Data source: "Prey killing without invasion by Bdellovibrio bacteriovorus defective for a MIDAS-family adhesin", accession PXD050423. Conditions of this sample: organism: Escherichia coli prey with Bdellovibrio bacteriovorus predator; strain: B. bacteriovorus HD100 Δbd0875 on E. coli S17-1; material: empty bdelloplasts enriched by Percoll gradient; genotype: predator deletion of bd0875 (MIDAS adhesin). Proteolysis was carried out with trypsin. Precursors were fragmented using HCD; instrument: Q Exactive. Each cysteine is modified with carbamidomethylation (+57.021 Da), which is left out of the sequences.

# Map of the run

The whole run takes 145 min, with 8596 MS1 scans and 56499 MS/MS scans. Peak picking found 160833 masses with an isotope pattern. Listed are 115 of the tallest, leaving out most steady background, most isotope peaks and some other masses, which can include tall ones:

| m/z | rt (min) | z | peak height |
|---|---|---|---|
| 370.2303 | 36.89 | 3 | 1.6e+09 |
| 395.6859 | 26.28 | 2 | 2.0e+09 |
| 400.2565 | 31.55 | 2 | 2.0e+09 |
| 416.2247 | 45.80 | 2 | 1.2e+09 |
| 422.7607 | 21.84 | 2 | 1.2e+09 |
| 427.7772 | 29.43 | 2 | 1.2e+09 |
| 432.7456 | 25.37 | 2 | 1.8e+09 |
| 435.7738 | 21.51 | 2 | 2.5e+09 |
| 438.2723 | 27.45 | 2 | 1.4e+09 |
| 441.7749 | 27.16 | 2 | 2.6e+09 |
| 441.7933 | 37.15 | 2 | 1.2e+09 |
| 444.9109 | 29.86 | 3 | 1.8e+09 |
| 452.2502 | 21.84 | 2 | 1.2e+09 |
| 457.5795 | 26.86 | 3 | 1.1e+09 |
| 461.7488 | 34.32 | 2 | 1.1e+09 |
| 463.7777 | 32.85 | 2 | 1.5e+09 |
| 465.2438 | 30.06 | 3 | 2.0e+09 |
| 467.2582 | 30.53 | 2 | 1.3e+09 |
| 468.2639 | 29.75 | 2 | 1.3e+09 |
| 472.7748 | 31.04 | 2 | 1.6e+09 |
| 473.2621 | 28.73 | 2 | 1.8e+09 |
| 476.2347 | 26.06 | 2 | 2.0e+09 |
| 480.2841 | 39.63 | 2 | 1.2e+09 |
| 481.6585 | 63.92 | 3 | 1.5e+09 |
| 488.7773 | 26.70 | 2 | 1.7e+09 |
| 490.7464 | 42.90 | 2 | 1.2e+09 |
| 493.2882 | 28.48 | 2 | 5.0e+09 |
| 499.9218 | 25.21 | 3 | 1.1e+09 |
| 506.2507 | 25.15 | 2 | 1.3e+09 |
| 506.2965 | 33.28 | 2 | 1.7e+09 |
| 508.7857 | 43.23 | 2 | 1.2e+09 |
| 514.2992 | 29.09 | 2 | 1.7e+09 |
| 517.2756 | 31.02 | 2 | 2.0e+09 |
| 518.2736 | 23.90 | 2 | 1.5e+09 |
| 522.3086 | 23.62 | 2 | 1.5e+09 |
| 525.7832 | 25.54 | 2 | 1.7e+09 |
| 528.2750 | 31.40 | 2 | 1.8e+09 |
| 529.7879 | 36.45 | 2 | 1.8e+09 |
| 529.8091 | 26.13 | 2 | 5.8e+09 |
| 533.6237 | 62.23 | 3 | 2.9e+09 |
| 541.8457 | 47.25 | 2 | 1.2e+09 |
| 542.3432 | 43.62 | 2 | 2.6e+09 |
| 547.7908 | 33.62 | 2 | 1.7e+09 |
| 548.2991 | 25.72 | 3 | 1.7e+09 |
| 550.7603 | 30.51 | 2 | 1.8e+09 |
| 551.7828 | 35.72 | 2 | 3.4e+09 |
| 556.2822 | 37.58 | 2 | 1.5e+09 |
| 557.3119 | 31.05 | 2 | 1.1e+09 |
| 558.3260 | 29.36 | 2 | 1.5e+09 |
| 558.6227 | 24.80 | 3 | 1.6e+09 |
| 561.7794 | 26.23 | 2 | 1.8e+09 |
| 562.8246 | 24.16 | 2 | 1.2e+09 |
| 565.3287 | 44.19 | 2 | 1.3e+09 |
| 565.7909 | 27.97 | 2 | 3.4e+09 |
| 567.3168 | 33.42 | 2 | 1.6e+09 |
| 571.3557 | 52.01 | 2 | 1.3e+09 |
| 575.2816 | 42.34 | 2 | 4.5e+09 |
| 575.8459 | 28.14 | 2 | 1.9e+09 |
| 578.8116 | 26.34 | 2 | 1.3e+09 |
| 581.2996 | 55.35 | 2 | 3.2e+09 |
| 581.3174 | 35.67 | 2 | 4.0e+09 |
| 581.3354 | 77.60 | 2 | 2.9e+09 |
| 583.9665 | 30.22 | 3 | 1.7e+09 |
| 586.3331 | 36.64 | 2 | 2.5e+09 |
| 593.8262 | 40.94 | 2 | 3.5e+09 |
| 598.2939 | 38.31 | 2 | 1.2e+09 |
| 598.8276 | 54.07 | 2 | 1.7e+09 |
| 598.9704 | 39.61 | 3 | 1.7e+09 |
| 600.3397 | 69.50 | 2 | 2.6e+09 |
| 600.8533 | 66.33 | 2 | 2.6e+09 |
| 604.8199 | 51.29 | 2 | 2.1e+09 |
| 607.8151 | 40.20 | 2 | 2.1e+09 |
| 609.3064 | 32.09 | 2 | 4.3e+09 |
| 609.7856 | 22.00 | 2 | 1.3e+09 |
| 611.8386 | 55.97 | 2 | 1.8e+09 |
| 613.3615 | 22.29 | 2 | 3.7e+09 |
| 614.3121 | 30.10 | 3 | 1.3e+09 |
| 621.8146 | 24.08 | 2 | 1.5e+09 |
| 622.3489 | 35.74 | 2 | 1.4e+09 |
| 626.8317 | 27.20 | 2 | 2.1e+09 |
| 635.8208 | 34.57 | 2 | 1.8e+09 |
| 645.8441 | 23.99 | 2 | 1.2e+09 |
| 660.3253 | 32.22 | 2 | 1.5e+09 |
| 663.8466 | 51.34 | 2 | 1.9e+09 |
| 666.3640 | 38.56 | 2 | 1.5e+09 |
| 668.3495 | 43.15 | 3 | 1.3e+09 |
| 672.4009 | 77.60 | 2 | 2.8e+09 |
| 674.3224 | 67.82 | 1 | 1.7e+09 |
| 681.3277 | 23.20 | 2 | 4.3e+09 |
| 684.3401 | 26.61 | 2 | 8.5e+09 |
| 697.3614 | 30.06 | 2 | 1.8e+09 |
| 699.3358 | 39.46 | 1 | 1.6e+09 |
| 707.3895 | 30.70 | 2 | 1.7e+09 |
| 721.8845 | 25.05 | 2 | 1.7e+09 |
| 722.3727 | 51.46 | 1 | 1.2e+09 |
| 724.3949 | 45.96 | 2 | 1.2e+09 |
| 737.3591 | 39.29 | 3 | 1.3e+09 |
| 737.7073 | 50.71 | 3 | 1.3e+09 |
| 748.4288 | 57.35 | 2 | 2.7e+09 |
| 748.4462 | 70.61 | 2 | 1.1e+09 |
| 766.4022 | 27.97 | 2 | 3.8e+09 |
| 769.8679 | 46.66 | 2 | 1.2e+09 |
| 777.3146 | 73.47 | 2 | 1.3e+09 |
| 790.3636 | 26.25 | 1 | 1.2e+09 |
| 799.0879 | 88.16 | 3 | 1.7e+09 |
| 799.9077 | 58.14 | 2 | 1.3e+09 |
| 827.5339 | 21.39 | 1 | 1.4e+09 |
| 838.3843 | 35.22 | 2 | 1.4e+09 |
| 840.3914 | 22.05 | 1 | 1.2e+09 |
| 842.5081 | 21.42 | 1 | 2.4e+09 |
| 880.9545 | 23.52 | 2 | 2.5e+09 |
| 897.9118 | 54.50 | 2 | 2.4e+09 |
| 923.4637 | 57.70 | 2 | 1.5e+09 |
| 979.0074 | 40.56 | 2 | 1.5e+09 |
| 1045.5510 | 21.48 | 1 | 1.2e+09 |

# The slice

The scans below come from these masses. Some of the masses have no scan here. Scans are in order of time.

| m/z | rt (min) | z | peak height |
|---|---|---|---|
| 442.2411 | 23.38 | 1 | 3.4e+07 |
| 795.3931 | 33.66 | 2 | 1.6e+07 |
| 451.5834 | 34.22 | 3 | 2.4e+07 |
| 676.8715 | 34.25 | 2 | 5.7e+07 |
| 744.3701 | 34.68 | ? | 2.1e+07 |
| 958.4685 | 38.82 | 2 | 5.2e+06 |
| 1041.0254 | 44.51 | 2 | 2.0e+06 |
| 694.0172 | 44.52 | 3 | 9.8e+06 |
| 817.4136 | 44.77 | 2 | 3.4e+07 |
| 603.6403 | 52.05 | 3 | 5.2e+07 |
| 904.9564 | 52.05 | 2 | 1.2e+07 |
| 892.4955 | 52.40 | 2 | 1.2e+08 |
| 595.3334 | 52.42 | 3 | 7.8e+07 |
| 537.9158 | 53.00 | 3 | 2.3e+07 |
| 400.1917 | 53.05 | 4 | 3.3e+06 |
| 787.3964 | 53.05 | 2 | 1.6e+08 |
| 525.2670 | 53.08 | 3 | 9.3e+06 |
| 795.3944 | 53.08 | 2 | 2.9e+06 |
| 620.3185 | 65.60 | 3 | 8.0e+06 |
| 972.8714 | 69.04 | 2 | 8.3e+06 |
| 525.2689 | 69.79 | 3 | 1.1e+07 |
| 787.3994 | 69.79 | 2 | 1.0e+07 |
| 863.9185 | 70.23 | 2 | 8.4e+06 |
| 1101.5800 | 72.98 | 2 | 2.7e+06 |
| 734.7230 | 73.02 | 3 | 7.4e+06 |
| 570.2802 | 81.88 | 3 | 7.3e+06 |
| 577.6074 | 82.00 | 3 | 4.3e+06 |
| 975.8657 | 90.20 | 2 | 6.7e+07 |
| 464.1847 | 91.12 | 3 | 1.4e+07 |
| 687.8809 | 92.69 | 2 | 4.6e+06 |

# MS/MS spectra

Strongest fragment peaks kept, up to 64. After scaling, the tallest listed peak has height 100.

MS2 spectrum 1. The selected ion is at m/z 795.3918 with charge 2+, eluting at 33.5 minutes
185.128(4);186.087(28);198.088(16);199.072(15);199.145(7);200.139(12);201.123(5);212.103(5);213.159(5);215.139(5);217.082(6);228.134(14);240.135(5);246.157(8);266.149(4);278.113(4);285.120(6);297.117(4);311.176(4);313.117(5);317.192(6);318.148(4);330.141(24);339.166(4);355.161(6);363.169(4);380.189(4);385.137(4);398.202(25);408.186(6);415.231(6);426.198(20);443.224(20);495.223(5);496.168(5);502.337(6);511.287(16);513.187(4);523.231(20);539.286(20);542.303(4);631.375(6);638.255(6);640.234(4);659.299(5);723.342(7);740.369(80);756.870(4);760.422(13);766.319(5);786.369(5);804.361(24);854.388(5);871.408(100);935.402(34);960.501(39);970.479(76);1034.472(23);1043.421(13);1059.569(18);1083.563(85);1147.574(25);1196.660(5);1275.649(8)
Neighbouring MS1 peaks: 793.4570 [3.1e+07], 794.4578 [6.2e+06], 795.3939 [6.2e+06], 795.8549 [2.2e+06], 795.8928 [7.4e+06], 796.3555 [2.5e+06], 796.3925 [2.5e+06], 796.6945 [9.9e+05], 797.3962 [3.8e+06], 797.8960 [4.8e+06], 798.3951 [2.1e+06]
Candidate peptides:
  GSANILVMPNM[Oxidation]EAAR 95%
Peaks accounted for: b3-H2O at 198.088 | y2 at 246.157 | b4-NH3 at 313.117 | y3 at 317.192 | b4 at 330.141 | a5 at 415.231 | b5-NH3 at 426.198 | b5 at 443.224 | b6-NH3 at 539.286 | y7-CH4SO at 740.369 | y7-H2O at 786.369 | y7 at 804.361 | y8-CH4SO at 871.408 | y8 at 935.402 | y9-CH4SO at 970.479 | y9 at 1034.472 | y10-CH4SO at 1083.563 | y10 at 1147.574

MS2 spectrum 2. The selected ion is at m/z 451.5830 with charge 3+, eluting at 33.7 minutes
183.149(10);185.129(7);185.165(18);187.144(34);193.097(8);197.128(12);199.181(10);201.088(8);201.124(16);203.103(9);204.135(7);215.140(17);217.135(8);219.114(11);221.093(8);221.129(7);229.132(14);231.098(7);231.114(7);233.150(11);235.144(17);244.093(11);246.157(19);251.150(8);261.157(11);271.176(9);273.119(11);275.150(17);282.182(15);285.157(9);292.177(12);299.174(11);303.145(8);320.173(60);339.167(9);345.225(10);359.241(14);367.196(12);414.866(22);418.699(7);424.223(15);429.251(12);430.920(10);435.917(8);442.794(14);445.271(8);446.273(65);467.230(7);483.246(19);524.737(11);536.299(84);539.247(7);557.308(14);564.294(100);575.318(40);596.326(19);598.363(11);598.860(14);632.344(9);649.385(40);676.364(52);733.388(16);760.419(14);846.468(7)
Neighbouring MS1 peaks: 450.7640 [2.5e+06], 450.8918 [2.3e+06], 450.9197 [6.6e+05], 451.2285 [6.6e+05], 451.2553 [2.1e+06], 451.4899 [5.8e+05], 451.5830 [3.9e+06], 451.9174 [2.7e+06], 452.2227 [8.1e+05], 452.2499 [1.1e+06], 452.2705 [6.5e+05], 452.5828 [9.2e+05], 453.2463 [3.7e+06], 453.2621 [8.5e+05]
Candidate peptides:
  RYPFLTESLAR 99%
Peaks accounted for: y2-NH3 at 229.132 | y2 at 246.157 | a2 at 292.177 | b2-NH3 at 303.145 | b2 at 320.173 | y3 at 359.241 | y4-NH3 at 429.251 | y4 at 446.273 | a4 at 536.299 | y5-H2O at 557.308 | b4 at 564.294 | y5 at 575.318 | y6 at 676.364 | b6-H2O at 760.419

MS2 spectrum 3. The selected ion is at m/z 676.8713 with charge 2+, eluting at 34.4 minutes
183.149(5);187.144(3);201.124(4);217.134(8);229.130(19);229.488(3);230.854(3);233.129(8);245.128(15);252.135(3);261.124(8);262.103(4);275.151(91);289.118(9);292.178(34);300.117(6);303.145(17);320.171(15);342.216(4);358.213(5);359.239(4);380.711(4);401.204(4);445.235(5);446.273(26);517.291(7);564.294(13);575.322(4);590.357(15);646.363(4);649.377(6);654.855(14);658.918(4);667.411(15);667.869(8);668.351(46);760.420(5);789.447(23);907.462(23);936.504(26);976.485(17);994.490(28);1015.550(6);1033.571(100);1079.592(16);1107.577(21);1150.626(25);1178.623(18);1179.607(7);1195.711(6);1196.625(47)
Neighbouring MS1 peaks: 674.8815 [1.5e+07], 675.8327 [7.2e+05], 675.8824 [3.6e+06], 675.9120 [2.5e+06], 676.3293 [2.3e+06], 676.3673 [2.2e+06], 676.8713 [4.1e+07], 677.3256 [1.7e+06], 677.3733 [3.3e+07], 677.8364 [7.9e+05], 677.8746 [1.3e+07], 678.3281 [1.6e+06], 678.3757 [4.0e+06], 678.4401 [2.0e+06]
Same neutral mass as scan 2, at another charge. Recurring here: that scan's b2, b4, y3, y4 and y5.
Candidate peptides:
  RYPFLTESLAR 99%
Peaks accounted for: internal SL at 201.124 | internal PF-CO at 217.134 | y2-NH3 at 229.130 | internal YP-CO at 233.129 | internal PF at 245.128 | internal YP at 261.124 | a2 at 292.178 | b2-NH3 at 303.145 | b2 at 320.171 | y3-NH3 at 342.216 | internal PFL at 358.213 | y3 at 359.239 | b6-H2O++ at 380.711 | internal ESLA at 401.204 | b7-H2O++ at 445.235 | y4 at 446.273 | y9++ at 517.291 | b4 at 564.294 | y5 at 575.322 | precursor-H2O++ at 667.869 | precursor-NH3++ at 668.351 | b6-H2O at 760.420 | y7 at 789.447 | b7 at 907.462 | y8 at 936.504 | b8-H2O at 976.485 | b8 at 994.490 | y9-H2O at 1015.550 | y9 at 1033.571 | a9 at 1079.592 | b9 at 1107.577 | a10 at 1150.626 | b10 at 1178.623 | y10-NH3 at 1179.607 | y10 at 1196.625

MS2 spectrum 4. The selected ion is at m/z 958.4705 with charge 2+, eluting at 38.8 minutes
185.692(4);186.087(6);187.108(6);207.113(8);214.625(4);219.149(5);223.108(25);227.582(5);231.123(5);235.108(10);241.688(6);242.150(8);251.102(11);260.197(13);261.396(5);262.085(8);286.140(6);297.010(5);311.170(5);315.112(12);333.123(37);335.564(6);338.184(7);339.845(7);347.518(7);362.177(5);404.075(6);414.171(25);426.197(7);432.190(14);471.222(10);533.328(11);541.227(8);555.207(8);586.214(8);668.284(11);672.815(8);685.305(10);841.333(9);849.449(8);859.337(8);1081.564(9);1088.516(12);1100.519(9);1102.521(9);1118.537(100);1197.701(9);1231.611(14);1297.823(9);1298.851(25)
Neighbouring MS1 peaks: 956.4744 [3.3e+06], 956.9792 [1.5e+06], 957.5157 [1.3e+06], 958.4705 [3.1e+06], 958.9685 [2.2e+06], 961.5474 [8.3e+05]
Candidate peptides:
  LGDNADVIPGDSNDSSVLK 90%
Peaks accounted for: y2 at 260.197 | b3 at 286.140 | b5 at 471.222 | y5 at 533.328 | internal PGDSND at 586.214 | b7-NH3 at 668.284 | b7 at 685.305 | y11-H2O at 1100.519 | y11 at 1118.537 | y12 at 1231.611

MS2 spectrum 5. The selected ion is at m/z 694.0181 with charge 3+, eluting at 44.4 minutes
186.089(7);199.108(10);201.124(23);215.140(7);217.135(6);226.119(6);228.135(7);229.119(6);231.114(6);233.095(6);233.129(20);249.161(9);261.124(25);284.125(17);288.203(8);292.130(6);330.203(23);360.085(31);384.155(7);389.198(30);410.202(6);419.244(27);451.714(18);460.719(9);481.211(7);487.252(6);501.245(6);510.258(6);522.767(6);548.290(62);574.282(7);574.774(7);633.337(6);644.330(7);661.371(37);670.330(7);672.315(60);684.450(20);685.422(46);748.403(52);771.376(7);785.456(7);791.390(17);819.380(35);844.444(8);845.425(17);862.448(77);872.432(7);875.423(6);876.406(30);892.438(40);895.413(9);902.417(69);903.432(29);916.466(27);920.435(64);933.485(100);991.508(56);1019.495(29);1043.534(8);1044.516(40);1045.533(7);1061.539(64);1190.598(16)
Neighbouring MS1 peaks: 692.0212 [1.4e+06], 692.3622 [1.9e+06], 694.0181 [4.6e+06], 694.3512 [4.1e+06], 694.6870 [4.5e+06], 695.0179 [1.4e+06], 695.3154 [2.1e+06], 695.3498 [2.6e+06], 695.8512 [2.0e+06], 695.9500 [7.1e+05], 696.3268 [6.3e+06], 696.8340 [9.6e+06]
Candidate peptides:
  MTRPGEFTVQANSIEMIR 99%
Peaks accounted for: internal AN at 186.089 | internal TV at 201.124 | internal VQ at 228.135 | b2 at 233.095 | internal PGE at 284.125 | y2 at 288.203 | b3 at 389.198 | b7++ at 410.202 | y3 at 419.244 | b8-H2O++ at 451.714 | b8++ at 460.719 | b9-H2O++ at 501.245 | b9++ at 510.258 | y9-NH3++ at 522.767 | y4 at 548.290 | b10++ at 574.282 | y5 at 661.371 | b6 at 672.315 | y6 at 748.403 | a7 at 791.390 | b7 at 819.380 | y7-H2O at 844.444 | y7-NH3 at 845.425 | y7 at 862.448 | a8 at 892.438 | b8-H2O at 902.417 | y8-NH3 at 916.466 | b8 at 920.435 | y8 at 933.485 | a9 at 991.508 | b9 at 1019.495 | y9-H2O at 1043.534 | y9-NH3 at 1044.516 | y9 at 1061.539

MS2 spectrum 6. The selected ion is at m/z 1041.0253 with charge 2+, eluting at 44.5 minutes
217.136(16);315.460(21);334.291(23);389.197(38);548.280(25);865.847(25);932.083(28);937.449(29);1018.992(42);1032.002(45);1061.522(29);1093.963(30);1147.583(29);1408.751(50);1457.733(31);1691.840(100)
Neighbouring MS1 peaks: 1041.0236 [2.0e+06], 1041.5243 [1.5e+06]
Candidate peptides:
  MTRPGEFTVQANSIEMIR as its M+1 isotope 60%
Peaks accounted for: b3 at 389.197 | y4 at 548.280 | precursor-NH3++ at 1032.002 | y9 at 1061.522 | y12 at 1408.751 | y15 at 1691.840

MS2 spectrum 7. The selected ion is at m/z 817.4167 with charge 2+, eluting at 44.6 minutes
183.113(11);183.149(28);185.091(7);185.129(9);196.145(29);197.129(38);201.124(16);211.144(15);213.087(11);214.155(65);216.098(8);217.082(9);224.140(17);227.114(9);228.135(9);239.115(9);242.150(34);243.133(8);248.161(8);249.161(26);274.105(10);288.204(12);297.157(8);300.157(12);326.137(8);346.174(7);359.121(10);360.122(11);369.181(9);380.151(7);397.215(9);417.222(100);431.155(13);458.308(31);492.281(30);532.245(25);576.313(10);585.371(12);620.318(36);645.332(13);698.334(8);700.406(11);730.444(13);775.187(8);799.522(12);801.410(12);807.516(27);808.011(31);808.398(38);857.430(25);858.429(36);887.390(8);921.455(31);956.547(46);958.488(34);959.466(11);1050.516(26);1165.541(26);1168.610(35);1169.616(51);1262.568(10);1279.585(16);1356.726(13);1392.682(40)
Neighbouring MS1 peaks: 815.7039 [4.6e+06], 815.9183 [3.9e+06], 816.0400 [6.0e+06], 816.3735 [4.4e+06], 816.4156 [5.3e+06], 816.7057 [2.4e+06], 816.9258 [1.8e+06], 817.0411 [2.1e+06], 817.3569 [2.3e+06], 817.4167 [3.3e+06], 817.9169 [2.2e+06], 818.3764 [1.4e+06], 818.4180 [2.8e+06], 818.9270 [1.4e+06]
Candidate peptides:
  QIINDELYLDGNAR 99%
Peaks accounted for: a2 at 214.155 | b2-H2O at 224.140 | b2 at 242.150 | internal NDE at 359.121 | y4 at 417.222 | y5 at 532.245 | y6 at 645.332 | y7 at 808.398 | y9 at 1050.516 | y10 at 1165.541 | y11-NH3 at 1262.568 | y11 at 1279.585 | y12 at 1392.682

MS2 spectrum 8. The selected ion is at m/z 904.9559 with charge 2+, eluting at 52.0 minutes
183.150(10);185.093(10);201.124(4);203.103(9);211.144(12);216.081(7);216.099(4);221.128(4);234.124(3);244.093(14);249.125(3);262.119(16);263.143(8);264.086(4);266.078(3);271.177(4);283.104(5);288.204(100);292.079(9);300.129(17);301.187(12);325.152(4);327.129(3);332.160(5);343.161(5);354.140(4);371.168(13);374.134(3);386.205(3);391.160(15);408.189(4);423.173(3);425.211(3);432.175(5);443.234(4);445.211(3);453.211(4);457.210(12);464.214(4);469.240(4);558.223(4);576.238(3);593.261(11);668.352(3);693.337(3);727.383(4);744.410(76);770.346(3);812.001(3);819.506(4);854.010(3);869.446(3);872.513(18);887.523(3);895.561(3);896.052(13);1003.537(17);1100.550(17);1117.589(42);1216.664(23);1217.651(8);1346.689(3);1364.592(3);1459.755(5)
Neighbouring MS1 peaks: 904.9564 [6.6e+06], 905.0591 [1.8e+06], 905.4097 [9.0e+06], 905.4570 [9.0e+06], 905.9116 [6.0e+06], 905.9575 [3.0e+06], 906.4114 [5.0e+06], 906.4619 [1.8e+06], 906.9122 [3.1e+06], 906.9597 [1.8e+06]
Candidate peptides:
  TTFNEVNMKPIMDLR 99%
Peaks accounted for: internal PI-CO at 183.150 | b2-H2O at 185.093 | b2 at 203.103 | internal PI at 211.144 | internal NE-CO at 216.099 | internal TF-CO at 221.128 | internal FN-CO at 234.124 | internal NE at 244.093 | internal TF at 249.125 | internal FN at 262.119 | y2-NH3 at 271.177 | y2 at 288.204 | internal NEV-H2O at 325.152 | b3-H2O at 332.160 | internal NEV at 343.161 | y3-NH3 at 386.205 | internal FNE at 391.160 | internal PIMD at 457.210 | b4 at 464.214 | b5-NH3 at 576.238 | b5 at 593.261 | y6-NH3 at 727.383 | y6 at 744.410 | y7 at 872.513 | y8 at 1003.537 | y9-NH3 at 1100.550 | y9 at 1117.589 | y10 at 1216.664 | y12 at 1459.755

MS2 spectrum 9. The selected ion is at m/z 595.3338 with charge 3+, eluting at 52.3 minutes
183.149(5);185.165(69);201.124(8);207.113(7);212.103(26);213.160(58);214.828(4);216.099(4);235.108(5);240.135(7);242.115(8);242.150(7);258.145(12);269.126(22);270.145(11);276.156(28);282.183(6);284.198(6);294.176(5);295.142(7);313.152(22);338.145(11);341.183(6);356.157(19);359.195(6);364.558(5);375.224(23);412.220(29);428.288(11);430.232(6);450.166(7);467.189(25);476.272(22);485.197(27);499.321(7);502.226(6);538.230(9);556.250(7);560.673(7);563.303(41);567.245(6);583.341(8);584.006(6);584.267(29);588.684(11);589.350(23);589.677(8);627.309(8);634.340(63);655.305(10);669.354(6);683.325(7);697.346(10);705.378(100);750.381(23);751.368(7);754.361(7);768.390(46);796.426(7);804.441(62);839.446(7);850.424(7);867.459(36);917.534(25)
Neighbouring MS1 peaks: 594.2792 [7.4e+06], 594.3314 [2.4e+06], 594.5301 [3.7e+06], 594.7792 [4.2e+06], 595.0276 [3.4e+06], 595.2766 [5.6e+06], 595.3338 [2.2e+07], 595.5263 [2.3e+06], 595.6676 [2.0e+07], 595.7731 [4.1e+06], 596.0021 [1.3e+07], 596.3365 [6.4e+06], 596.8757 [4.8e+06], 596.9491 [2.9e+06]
Candidate peptides:
  VIAPNGSEVLVAASTVEK 99%
Peaks accounted for: a2 at 185.165 | internal TV at 201.124 | internal PN at 212.103 | b2 at 213.160 | internal VAA at 242.150 | y2-H2O at 258.145 | internal PNG at 269.126 | y2 at 276.156 | internal IAP at 282.183 | b3 at 284.198 | internal PNGS at 356.157 | internal ASTV at 359.195 | y3 at 375.224 | y4 at 476.272 | internal PNGSE at 485.197 | y5 at 563.303 | internal PNGSEV at 584.267 | y6 at 634.340 | y7 at 705.378 | b8-H2O at 750.381 | b8-NH3 at 751.368 | b8 at 768.390 | y8 at 804.441 | b9-NH3 at 850.424 | b9 at 867.459 | y9 at 917.534

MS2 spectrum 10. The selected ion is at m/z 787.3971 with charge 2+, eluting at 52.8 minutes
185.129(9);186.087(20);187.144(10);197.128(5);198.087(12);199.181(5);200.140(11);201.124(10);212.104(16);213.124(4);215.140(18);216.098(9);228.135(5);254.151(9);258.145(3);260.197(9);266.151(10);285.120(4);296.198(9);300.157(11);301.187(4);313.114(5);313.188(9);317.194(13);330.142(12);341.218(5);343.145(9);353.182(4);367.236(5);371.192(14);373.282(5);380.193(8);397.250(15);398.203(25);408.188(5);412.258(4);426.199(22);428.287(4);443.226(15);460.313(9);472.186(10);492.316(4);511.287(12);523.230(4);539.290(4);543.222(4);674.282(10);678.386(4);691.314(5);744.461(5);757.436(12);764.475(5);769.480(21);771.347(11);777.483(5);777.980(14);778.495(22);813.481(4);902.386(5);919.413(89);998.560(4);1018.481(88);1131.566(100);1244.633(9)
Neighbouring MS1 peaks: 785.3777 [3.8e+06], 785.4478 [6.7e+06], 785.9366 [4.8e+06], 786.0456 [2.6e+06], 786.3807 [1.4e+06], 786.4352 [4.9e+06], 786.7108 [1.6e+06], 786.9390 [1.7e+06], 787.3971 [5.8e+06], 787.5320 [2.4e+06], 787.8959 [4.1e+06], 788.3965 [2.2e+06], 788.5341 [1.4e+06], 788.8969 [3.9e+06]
Against scan 1, the neutral mass is about 15.99 Da lighter. Shared peaks include scan 1's b4, b5 and y3. Moved by the same mass: scan 1's y8 to 919.413, y9 to 1018.481, y10 to 1131.566.
Candidate peptides:
  GSANILVMPNMEAAR 99%
Peaks accounted for: internal AN at 186.087 | b3-H2O at 198.087 | internal NI-CO at 200.140 | internal PN at 212.104 | b3 at 216.098 | internal NI at 228.135 | b4-NH3 at 313.114 | y3 at 317.194 | b4 at 330.142 | internal NIL at 341.218 | internal MPN at 343.145 | internal ANIL at 412.258 | b5-NH3 at 426.199 | b5 at 443.226 | internal PNME at 472.186 | internal PNMEA at 543.222 | y6 at 691.314 | y7-NH3 at 771.347 | y8-NH3 at 902.386 | y8 at 919.413 | y9 at 1018.481 | y10 at 1131.566

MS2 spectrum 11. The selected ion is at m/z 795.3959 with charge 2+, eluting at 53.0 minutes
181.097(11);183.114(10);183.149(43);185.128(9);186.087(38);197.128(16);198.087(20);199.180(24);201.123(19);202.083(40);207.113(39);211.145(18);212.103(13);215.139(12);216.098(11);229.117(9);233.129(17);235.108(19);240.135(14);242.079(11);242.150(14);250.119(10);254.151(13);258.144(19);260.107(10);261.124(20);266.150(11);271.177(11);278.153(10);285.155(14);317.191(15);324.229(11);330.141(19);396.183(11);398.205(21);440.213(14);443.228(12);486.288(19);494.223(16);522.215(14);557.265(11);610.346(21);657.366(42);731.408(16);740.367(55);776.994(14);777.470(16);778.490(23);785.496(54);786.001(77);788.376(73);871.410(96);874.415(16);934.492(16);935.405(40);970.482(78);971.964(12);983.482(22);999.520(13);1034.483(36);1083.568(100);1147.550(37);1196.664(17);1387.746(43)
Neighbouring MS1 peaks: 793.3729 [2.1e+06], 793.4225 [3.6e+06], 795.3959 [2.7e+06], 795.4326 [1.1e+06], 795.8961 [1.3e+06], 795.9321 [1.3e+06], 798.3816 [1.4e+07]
Same precursor as scan 1, but 19 min later. A modification may sit on another residue here, which would move the fragments between the two sites. Recurring here: that scan's b4, b5, y3, y8, y9 and y10.
Candidate peptides:
  GSANILVM[Oxidation]PNMEAAR 98%
Peaks accounted for: b3-H2O at 198.087 | b3 at 216.098 | y3 at 317.191 | b4 at 330.141 | b5 at 443.228 | y7 at 788.376 | y8-CH4SO at 871.410 | y8 at 935.405 | y9-CH4SO at 970.482 | y9 at 1034.483 | y10-CH4SO at 1083.568 | y10 at 1147.550

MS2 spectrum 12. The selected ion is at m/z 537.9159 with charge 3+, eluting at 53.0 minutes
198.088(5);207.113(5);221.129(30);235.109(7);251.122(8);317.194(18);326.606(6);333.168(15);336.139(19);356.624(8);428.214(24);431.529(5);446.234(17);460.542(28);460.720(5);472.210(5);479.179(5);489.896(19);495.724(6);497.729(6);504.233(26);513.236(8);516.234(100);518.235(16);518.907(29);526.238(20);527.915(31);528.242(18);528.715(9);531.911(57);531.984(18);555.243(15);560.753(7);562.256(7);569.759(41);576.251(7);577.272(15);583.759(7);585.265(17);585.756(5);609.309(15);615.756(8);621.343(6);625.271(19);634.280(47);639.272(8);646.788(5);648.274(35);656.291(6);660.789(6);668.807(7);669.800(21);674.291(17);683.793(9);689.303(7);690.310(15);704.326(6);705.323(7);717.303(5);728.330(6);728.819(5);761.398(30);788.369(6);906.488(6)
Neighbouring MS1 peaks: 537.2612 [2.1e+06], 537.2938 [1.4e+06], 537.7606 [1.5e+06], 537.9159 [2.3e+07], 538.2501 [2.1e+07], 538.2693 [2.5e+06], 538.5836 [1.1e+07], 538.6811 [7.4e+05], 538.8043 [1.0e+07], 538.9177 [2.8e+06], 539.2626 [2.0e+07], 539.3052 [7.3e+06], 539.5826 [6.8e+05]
Candidate peptides: no reliable match

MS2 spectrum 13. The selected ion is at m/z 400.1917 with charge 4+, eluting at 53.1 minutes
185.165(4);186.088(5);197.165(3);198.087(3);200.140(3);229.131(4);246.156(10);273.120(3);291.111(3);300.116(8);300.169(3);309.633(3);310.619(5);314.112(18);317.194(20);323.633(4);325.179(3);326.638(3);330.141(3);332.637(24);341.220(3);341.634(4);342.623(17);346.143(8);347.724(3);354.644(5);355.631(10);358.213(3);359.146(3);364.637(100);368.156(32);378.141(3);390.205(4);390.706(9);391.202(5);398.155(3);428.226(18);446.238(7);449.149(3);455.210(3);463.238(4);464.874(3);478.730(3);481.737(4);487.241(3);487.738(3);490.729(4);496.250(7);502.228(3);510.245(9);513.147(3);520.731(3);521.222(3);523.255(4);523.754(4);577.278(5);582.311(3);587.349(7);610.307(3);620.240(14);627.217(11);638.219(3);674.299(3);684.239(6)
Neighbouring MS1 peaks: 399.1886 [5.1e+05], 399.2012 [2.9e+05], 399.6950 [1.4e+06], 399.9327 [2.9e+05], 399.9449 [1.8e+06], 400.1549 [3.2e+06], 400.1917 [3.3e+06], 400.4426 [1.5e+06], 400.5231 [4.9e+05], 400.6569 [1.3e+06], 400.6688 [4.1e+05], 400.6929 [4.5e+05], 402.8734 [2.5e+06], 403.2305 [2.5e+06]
Candidate peptides: no peptide assigned

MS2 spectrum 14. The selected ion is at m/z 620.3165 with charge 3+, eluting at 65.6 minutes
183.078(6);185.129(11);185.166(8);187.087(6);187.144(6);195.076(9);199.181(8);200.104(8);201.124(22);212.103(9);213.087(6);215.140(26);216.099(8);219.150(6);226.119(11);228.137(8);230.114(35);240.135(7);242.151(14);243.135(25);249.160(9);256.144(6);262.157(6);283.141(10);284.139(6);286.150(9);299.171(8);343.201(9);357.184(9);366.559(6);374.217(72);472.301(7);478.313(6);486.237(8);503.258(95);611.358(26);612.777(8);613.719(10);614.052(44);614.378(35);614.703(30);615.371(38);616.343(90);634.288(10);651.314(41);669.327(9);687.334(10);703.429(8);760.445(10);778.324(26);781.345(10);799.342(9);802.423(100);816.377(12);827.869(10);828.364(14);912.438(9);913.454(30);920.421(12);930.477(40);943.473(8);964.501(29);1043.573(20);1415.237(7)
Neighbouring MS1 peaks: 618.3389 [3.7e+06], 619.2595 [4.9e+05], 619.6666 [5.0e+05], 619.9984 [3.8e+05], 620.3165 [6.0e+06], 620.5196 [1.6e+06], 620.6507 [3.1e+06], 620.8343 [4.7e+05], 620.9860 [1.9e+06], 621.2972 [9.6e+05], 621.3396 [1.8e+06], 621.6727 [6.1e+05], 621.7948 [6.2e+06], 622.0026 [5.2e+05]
Candidate peptides:
  TQLENTEIQWLEAQR 99%
Peaks accounted for: internal AQ at 200.104 | b2-H2O at 212.103 | b2-NH3 at 213.087 | internal LE-CO at 215.140 | internal NT at 216.099 | b2 at 230.114 | internal QL at 242.151 | internal LE at 243.135 | y2-NH3 at 286.150 | b3 at 343.201 | y3-NH3 at 357.184 | y3 at 374.217 | y4-NH3 at 486.237 | y4 at 503.258 | y5 at 616.343 | b6-H2O at 669.327 | b6 at 687.334 | b7-NH3 at 799.342 | y6 at 802.423 | b7 at 816.377 | b8-NH3 at 912.438 | y7-NH3 at 913.454 | y7 at 930.477 | y8 at 1043.573

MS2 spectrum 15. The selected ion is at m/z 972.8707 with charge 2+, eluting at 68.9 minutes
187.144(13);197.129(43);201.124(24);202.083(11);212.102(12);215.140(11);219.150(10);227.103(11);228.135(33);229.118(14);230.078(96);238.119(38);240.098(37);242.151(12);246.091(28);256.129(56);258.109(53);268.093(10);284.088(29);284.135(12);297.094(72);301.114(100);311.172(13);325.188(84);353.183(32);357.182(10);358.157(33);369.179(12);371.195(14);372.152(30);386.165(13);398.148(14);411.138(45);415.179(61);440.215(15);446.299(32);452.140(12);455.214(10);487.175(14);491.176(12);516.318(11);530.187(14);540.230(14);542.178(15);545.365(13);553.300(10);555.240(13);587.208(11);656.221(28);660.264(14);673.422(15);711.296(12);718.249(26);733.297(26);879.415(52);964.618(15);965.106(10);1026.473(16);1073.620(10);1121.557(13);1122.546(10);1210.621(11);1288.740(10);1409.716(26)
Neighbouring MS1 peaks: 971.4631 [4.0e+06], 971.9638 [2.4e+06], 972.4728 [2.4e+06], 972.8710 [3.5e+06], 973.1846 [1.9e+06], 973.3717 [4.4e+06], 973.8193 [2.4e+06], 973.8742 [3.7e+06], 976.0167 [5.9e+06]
Candidate peptides:
  NDAADLGAAGGMGGMGGMGGM[Oxidation]M 70%
  NDAADLGAAGGMGGMGGMGGMM[Oxidation] 15%
The site of the modification is ambiguous.
Fragments explained for the leading candidate: a2 at 202.083 | b2 at 230.078 | internal LGA at 242.151 | internal GGM at 246.091 | internal DAA at 258.109 | b3-NH3 at 284.088 | y2 at 297.094 | b3 at 301.114 | internal AADL at 371.195 | b4 at 372.152 | y4 at 411.138 | b5 at 487.175 | y5 at 542.178 | y7 at 656.221 | b8-NH3 at 711.296

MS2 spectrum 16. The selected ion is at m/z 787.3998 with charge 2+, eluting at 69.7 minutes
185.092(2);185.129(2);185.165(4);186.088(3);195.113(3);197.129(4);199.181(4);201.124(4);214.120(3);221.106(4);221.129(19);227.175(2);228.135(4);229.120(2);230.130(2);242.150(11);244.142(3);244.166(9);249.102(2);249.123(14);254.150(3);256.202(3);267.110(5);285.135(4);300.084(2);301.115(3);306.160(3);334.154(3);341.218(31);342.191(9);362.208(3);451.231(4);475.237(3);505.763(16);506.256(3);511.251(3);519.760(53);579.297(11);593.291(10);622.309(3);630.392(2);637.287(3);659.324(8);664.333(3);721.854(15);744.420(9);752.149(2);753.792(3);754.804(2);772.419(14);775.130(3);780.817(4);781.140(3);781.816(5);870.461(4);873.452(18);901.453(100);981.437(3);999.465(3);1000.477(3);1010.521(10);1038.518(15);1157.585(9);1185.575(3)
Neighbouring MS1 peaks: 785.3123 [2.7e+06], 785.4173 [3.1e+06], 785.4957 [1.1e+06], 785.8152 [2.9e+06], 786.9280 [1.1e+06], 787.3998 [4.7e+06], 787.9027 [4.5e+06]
Candidate peptides:
  NARPGYLEHFWAL 99%
Peaks accounted for: y2-H2O at 185.129 | b2 at 186.088 | internal EH at 267.110 | internal HF at 285.135 | internal FW-CO at 306.160 | internal FW at 334.154 | b3 at 342.191 | b8++ at 451.231 | b9-NH3++ at 511.251 | b9++ at 519.760 | b10++ at 593.291 | b6 at 659.324 | b12++ at 721.854 | a7 at 744.420 | b7 at 772.419 | b8 at 901.453 | a9 at 1010.521 | b9 at 1038.518 | a10 at 1157.585 | b10 at 1185.575

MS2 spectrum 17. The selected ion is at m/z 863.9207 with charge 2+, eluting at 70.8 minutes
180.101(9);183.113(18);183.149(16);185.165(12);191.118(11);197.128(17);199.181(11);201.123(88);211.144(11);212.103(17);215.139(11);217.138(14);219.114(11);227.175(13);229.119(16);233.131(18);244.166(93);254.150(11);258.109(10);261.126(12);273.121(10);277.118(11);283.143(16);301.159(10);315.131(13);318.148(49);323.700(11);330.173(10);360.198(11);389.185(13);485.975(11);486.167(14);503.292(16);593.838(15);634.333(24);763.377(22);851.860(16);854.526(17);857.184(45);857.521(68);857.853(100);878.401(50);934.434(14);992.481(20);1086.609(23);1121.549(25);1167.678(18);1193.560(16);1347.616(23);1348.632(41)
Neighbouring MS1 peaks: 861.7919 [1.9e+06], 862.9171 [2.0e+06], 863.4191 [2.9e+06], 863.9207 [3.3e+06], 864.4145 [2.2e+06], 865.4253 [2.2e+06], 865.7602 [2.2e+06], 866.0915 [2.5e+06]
Candidate peptides:
  TVLGSM[Oxidation]ELDEMLSQR as its M+2 isotope 85%
Peaks accounted for: b2-H2O at 183.113 | b2 at 201.123 | y4 at 503.292 | y5 at 634.333 | y6 at 763.377 | y7 at 878.401 | y12-CH4SO at 1347.616

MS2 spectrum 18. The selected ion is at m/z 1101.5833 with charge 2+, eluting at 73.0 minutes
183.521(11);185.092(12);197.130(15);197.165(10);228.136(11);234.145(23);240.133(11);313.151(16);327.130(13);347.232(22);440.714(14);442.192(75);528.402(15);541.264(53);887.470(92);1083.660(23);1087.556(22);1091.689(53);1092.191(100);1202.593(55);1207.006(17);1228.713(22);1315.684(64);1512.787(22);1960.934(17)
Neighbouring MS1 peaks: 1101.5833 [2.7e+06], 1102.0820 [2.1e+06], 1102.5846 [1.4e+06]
Candidate peptides:
  KINMMEQVLDIPSQEVISK 90%
Peaks accounted for: y2 at 234.145 | internal PSQ at 313.151 | y3 at 347.232 | internal PSQE at 442.192 | internal PSQEV at 541.264 | y8 at 887.470 | b9 at 1087.556 | b10 at 1202.593 | b11 at 1315.684 | y17 at 1960.934

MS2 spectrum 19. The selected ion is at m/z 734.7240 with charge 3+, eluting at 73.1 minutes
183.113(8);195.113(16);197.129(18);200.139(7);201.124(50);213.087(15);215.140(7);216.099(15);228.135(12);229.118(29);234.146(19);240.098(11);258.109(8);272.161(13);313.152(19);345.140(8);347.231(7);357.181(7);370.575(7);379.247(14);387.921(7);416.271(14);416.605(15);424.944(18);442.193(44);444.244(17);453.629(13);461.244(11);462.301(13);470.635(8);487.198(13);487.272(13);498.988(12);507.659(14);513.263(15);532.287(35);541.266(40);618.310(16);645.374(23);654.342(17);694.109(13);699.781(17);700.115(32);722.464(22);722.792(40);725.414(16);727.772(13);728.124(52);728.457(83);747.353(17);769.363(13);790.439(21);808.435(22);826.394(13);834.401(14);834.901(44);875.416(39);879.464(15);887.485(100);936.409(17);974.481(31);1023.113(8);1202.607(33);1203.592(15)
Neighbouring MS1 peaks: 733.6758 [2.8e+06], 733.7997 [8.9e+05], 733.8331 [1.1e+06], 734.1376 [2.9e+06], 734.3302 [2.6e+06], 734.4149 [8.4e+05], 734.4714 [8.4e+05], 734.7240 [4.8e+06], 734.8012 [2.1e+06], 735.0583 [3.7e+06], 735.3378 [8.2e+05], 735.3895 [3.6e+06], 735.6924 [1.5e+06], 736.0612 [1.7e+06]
The same neutral mass as scan 18, at another charge and at about the same time. Shared peaks include scan 18's b10, y2, y3 and y8.
Candidate peptides:
  KINMMEQVLDIPSQEVISK 99%
Peaks accounted for: y4-NH3++ at 215.140 | y2 at 234.146 | internal PSQ at 313.152 | internal SQE at 345.140 | y3 at 347.231 | internal PSQE at 442.193 | y8++ at 444.244 | b4 at 487.272 | internal PSQEV at 541.266 | b5 at 618.310 | b6 at 747.353 | y7 at 790.439 | b7 at 875.416 | y8 at 887.485 | b8 at 974.481 | b10 at 1202.607

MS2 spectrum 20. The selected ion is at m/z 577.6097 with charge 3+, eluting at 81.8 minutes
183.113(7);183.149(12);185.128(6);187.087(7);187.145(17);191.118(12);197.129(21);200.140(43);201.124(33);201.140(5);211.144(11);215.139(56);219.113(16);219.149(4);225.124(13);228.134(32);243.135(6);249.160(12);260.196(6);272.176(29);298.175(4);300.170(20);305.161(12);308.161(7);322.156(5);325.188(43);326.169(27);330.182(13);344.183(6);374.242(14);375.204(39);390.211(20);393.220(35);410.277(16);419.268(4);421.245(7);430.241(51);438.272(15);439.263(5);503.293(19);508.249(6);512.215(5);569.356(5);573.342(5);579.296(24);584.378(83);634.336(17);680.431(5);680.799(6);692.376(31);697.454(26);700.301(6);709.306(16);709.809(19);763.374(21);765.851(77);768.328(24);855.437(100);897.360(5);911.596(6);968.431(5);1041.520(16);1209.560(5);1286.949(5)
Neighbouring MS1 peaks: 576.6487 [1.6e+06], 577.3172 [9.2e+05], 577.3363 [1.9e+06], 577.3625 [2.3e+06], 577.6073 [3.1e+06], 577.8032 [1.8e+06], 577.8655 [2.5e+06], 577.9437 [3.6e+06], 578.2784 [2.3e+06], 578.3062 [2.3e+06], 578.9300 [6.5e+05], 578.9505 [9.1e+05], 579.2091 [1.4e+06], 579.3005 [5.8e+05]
Candidate peptides:
  TVLGSMELDEMLSQR and a sodium ion in place of a proton (+21.982 Da), position not fixed by the fragments 90%
Peaks accounted for: b2-H2O at 183.113 | b2 at 201.124 | y3 at 390.211 | y4 at 503.293 | y5 at 634.336 | y11++ at 680.799 | y12-H2O++ at 700.301 | y12++ at 709.306 | y12++ isotope at 709.809 | y6 at 763.374 | y13++ at 765.851 | b9 at 968.431

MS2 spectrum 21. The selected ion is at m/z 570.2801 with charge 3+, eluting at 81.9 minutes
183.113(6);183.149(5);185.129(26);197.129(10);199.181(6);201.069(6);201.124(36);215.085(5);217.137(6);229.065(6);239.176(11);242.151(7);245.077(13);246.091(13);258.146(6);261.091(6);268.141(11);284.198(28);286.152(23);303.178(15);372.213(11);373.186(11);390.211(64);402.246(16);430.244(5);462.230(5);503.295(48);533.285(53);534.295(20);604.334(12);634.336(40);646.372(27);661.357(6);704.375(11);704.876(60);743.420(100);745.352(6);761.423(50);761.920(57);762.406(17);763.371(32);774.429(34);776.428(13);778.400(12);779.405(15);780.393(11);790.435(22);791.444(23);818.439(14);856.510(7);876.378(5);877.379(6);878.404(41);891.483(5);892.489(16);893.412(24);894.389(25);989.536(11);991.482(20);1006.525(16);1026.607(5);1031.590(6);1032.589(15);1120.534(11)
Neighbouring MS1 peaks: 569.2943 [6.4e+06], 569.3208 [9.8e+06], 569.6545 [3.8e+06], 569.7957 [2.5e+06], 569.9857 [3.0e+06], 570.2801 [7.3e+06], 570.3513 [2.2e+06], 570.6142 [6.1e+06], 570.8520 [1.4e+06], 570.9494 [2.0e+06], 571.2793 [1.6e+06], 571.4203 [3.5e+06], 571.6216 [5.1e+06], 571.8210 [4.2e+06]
Against scan 20, this peptide measures about 21.99 Da lighter. Shared peaks include that scan's b2, y3, y4, y5 and y6.
Candidate peptides:
  TVLGSMELDEMLSQR 99%
Peaks accounted for: b2-H2O at 183.113 | b2 at 201.124 | internal LGS at 258.146 | y2-NH3 at 286.152 | y2 at 303.178 | y3-NH3 at 373.186 | y3 at 390.211 | y4 at 503.295 | y5 at 634.336 | y6 at 763.371 | y7 at 878.404 | y8 at 991.482 | y9 at 1120.534

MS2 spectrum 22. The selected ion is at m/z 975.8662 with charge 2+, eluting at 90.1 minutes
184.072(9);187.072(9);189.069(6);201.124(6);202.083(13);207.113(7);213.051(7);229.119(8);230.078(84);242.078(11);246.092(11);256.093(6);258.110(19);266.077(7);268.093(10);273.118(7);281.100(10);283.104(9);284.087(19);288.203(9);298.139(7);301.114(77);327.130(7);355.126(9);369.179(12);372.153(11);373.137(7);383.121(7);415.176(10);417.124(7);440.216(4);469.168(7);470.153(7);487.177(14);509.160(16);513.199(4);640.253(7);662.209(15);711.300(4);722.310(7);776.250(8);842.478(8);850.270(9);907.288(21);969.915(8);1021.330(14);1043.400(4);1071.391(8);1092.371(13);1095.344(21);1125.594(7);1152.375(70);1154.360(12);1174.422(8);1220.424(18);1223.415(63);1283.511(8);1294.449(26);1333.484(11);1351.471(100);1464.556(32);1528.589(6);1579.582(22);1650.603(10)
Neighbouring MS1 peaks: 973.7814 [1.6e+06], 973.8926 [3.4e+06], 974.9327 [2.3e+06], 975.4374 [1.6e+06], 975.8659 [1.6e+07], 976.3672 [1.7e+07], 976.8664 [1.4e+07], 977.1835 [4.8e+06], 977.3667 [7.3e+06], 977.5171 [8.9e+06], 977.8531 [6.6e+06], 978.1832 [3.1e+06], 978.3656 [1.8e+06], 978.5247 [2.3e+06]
Candidate peptides: no confident match

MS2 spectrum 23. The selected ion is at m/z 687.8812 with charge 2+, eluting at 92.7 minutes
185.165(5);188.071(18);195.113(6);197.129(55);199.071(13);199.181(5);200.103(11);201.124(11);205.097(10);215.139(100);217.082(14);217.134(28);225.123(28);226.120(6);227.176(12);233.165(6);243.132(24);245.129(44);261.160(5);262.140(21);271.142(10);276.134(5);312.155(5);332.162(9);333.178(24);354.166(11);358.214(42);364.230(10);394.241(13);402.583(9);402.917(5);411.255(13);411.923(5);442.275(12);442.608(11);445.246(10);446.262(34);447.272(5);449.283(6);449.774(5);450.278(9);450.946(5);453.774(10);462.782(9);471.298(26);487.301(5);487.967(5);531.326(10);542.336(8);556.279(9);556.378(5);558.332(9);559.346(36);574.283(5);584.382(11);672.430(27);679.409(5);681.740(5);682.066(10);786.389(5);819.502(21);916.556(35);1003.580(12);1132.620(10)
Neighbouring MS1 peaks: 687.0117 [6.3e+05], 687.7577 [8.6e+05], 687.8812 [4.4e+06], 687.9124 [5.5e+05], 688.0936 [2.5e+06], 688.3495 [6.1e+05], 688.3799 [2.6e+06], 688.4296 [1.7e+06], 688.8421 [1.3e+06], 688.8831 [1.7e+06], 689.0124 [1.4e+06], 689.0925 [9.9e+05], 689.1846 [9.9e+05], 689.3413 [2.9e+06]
Candidate peptides:
  ELESPFILLADK 99%
Peaks accounted for: internal ES-H2O at 199.071 | internal IL-CO at 199.181 | a2 at 215.139 | internal ES at 217.082 | internal PF-CO at 217.134 | b2-H2O at 225.123 | internal IL at 227.176 | internal FI-CO at 233.165 | b2 at 243.132 | internal PF at 245.129 | internal FI at 261.160 | y2 at 262.140 | internal SPF at 332.162 | y3 at 333.178 | b3-H2O at 354.166 | internal PFI at 358.214 | internal SPFI at 445.246 | y4 at 446.262 | y8-H2O++ at 449.774 | internal PFIL at 471.298 | y5 at 559.346 | internal PFILL at 584.382 | y6 at 672.430 | y7 at 819.502 | y8 at 916.556 | y9 at 1003.580 | y10 at 1132.620

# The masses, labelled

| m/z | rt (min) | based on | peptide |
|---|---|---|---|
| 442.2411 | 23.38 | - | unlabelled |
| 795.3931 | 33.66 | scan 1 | GSANILVMPNM[Oxidation]EAAR |
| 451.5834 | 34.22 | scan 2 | RYPFLTESLAR |
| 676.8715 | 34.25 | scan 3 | RYPFLTESLAR |
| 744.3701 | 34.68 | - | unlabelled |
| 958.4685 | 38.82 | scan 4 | LGDNADVIPGDSNDSSVLK |
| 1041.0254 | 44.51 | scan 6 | MTRPGEFTVQANSIEMIR as its M+1 isotope (uncertain) |
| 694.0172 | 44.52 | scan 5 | MTRPGEFTVQANSIEMIR |
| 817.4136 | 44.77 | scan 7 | QIINDELYLDGNAR |
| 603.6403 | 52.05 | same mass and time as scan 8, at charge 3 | TTFNEVNMKPIMDLR |
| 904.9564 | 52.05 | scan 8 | TTFNEVNMKPIMDLR |
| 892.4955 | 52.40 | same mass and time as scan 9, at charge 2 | VIAPNGSEVLVAASTVEK |
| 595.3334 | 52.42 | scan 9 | VIAPNGSEVLVAASTVEK |
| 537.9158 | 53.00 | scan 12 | unlabelled |
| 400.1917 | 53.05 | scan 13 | unlabelled |
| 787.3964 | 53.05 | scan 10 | GSANILVMPNMEAAR |
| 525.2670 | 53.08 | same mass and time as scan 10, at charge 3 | GSANILVMPNMEAAR |
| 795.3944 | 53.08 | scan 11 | GSANILVM[Oxidation]PNMEAAR |
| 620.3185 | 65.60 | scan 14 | TQLENTEIQWLEAQR |
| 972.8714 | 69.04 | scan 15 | NDAADLGAAGGMGGMGGMGGM[Oxidation]M (site uncertain) |
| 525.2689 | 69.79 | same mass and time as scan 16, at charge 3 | NARPGYLEHFWAL |
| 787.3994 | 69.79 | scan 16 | NARPGYLEHFWAL |
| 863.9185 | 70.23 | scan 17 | TVLGSM[Oxidation]ELDEMLSQR as its M+2 isotope |
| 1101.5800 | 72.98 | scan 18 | KINMMEQVLDIPSQEVISK |
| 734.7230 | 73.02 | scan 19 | KINMMEQVLDIPSQEVISK |
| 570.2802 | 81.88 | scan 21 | TVLGSMELDEMLSQR |
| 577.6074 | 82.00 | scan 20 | TVLGSMELDEMLSQR plus a sodium ion in place of a proton (+21.982 Da), site not determined |
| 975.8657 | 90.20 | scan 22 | unlabelled |
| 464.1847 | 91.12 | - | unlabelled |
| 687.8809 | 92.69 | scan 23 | ELESPFILLADK |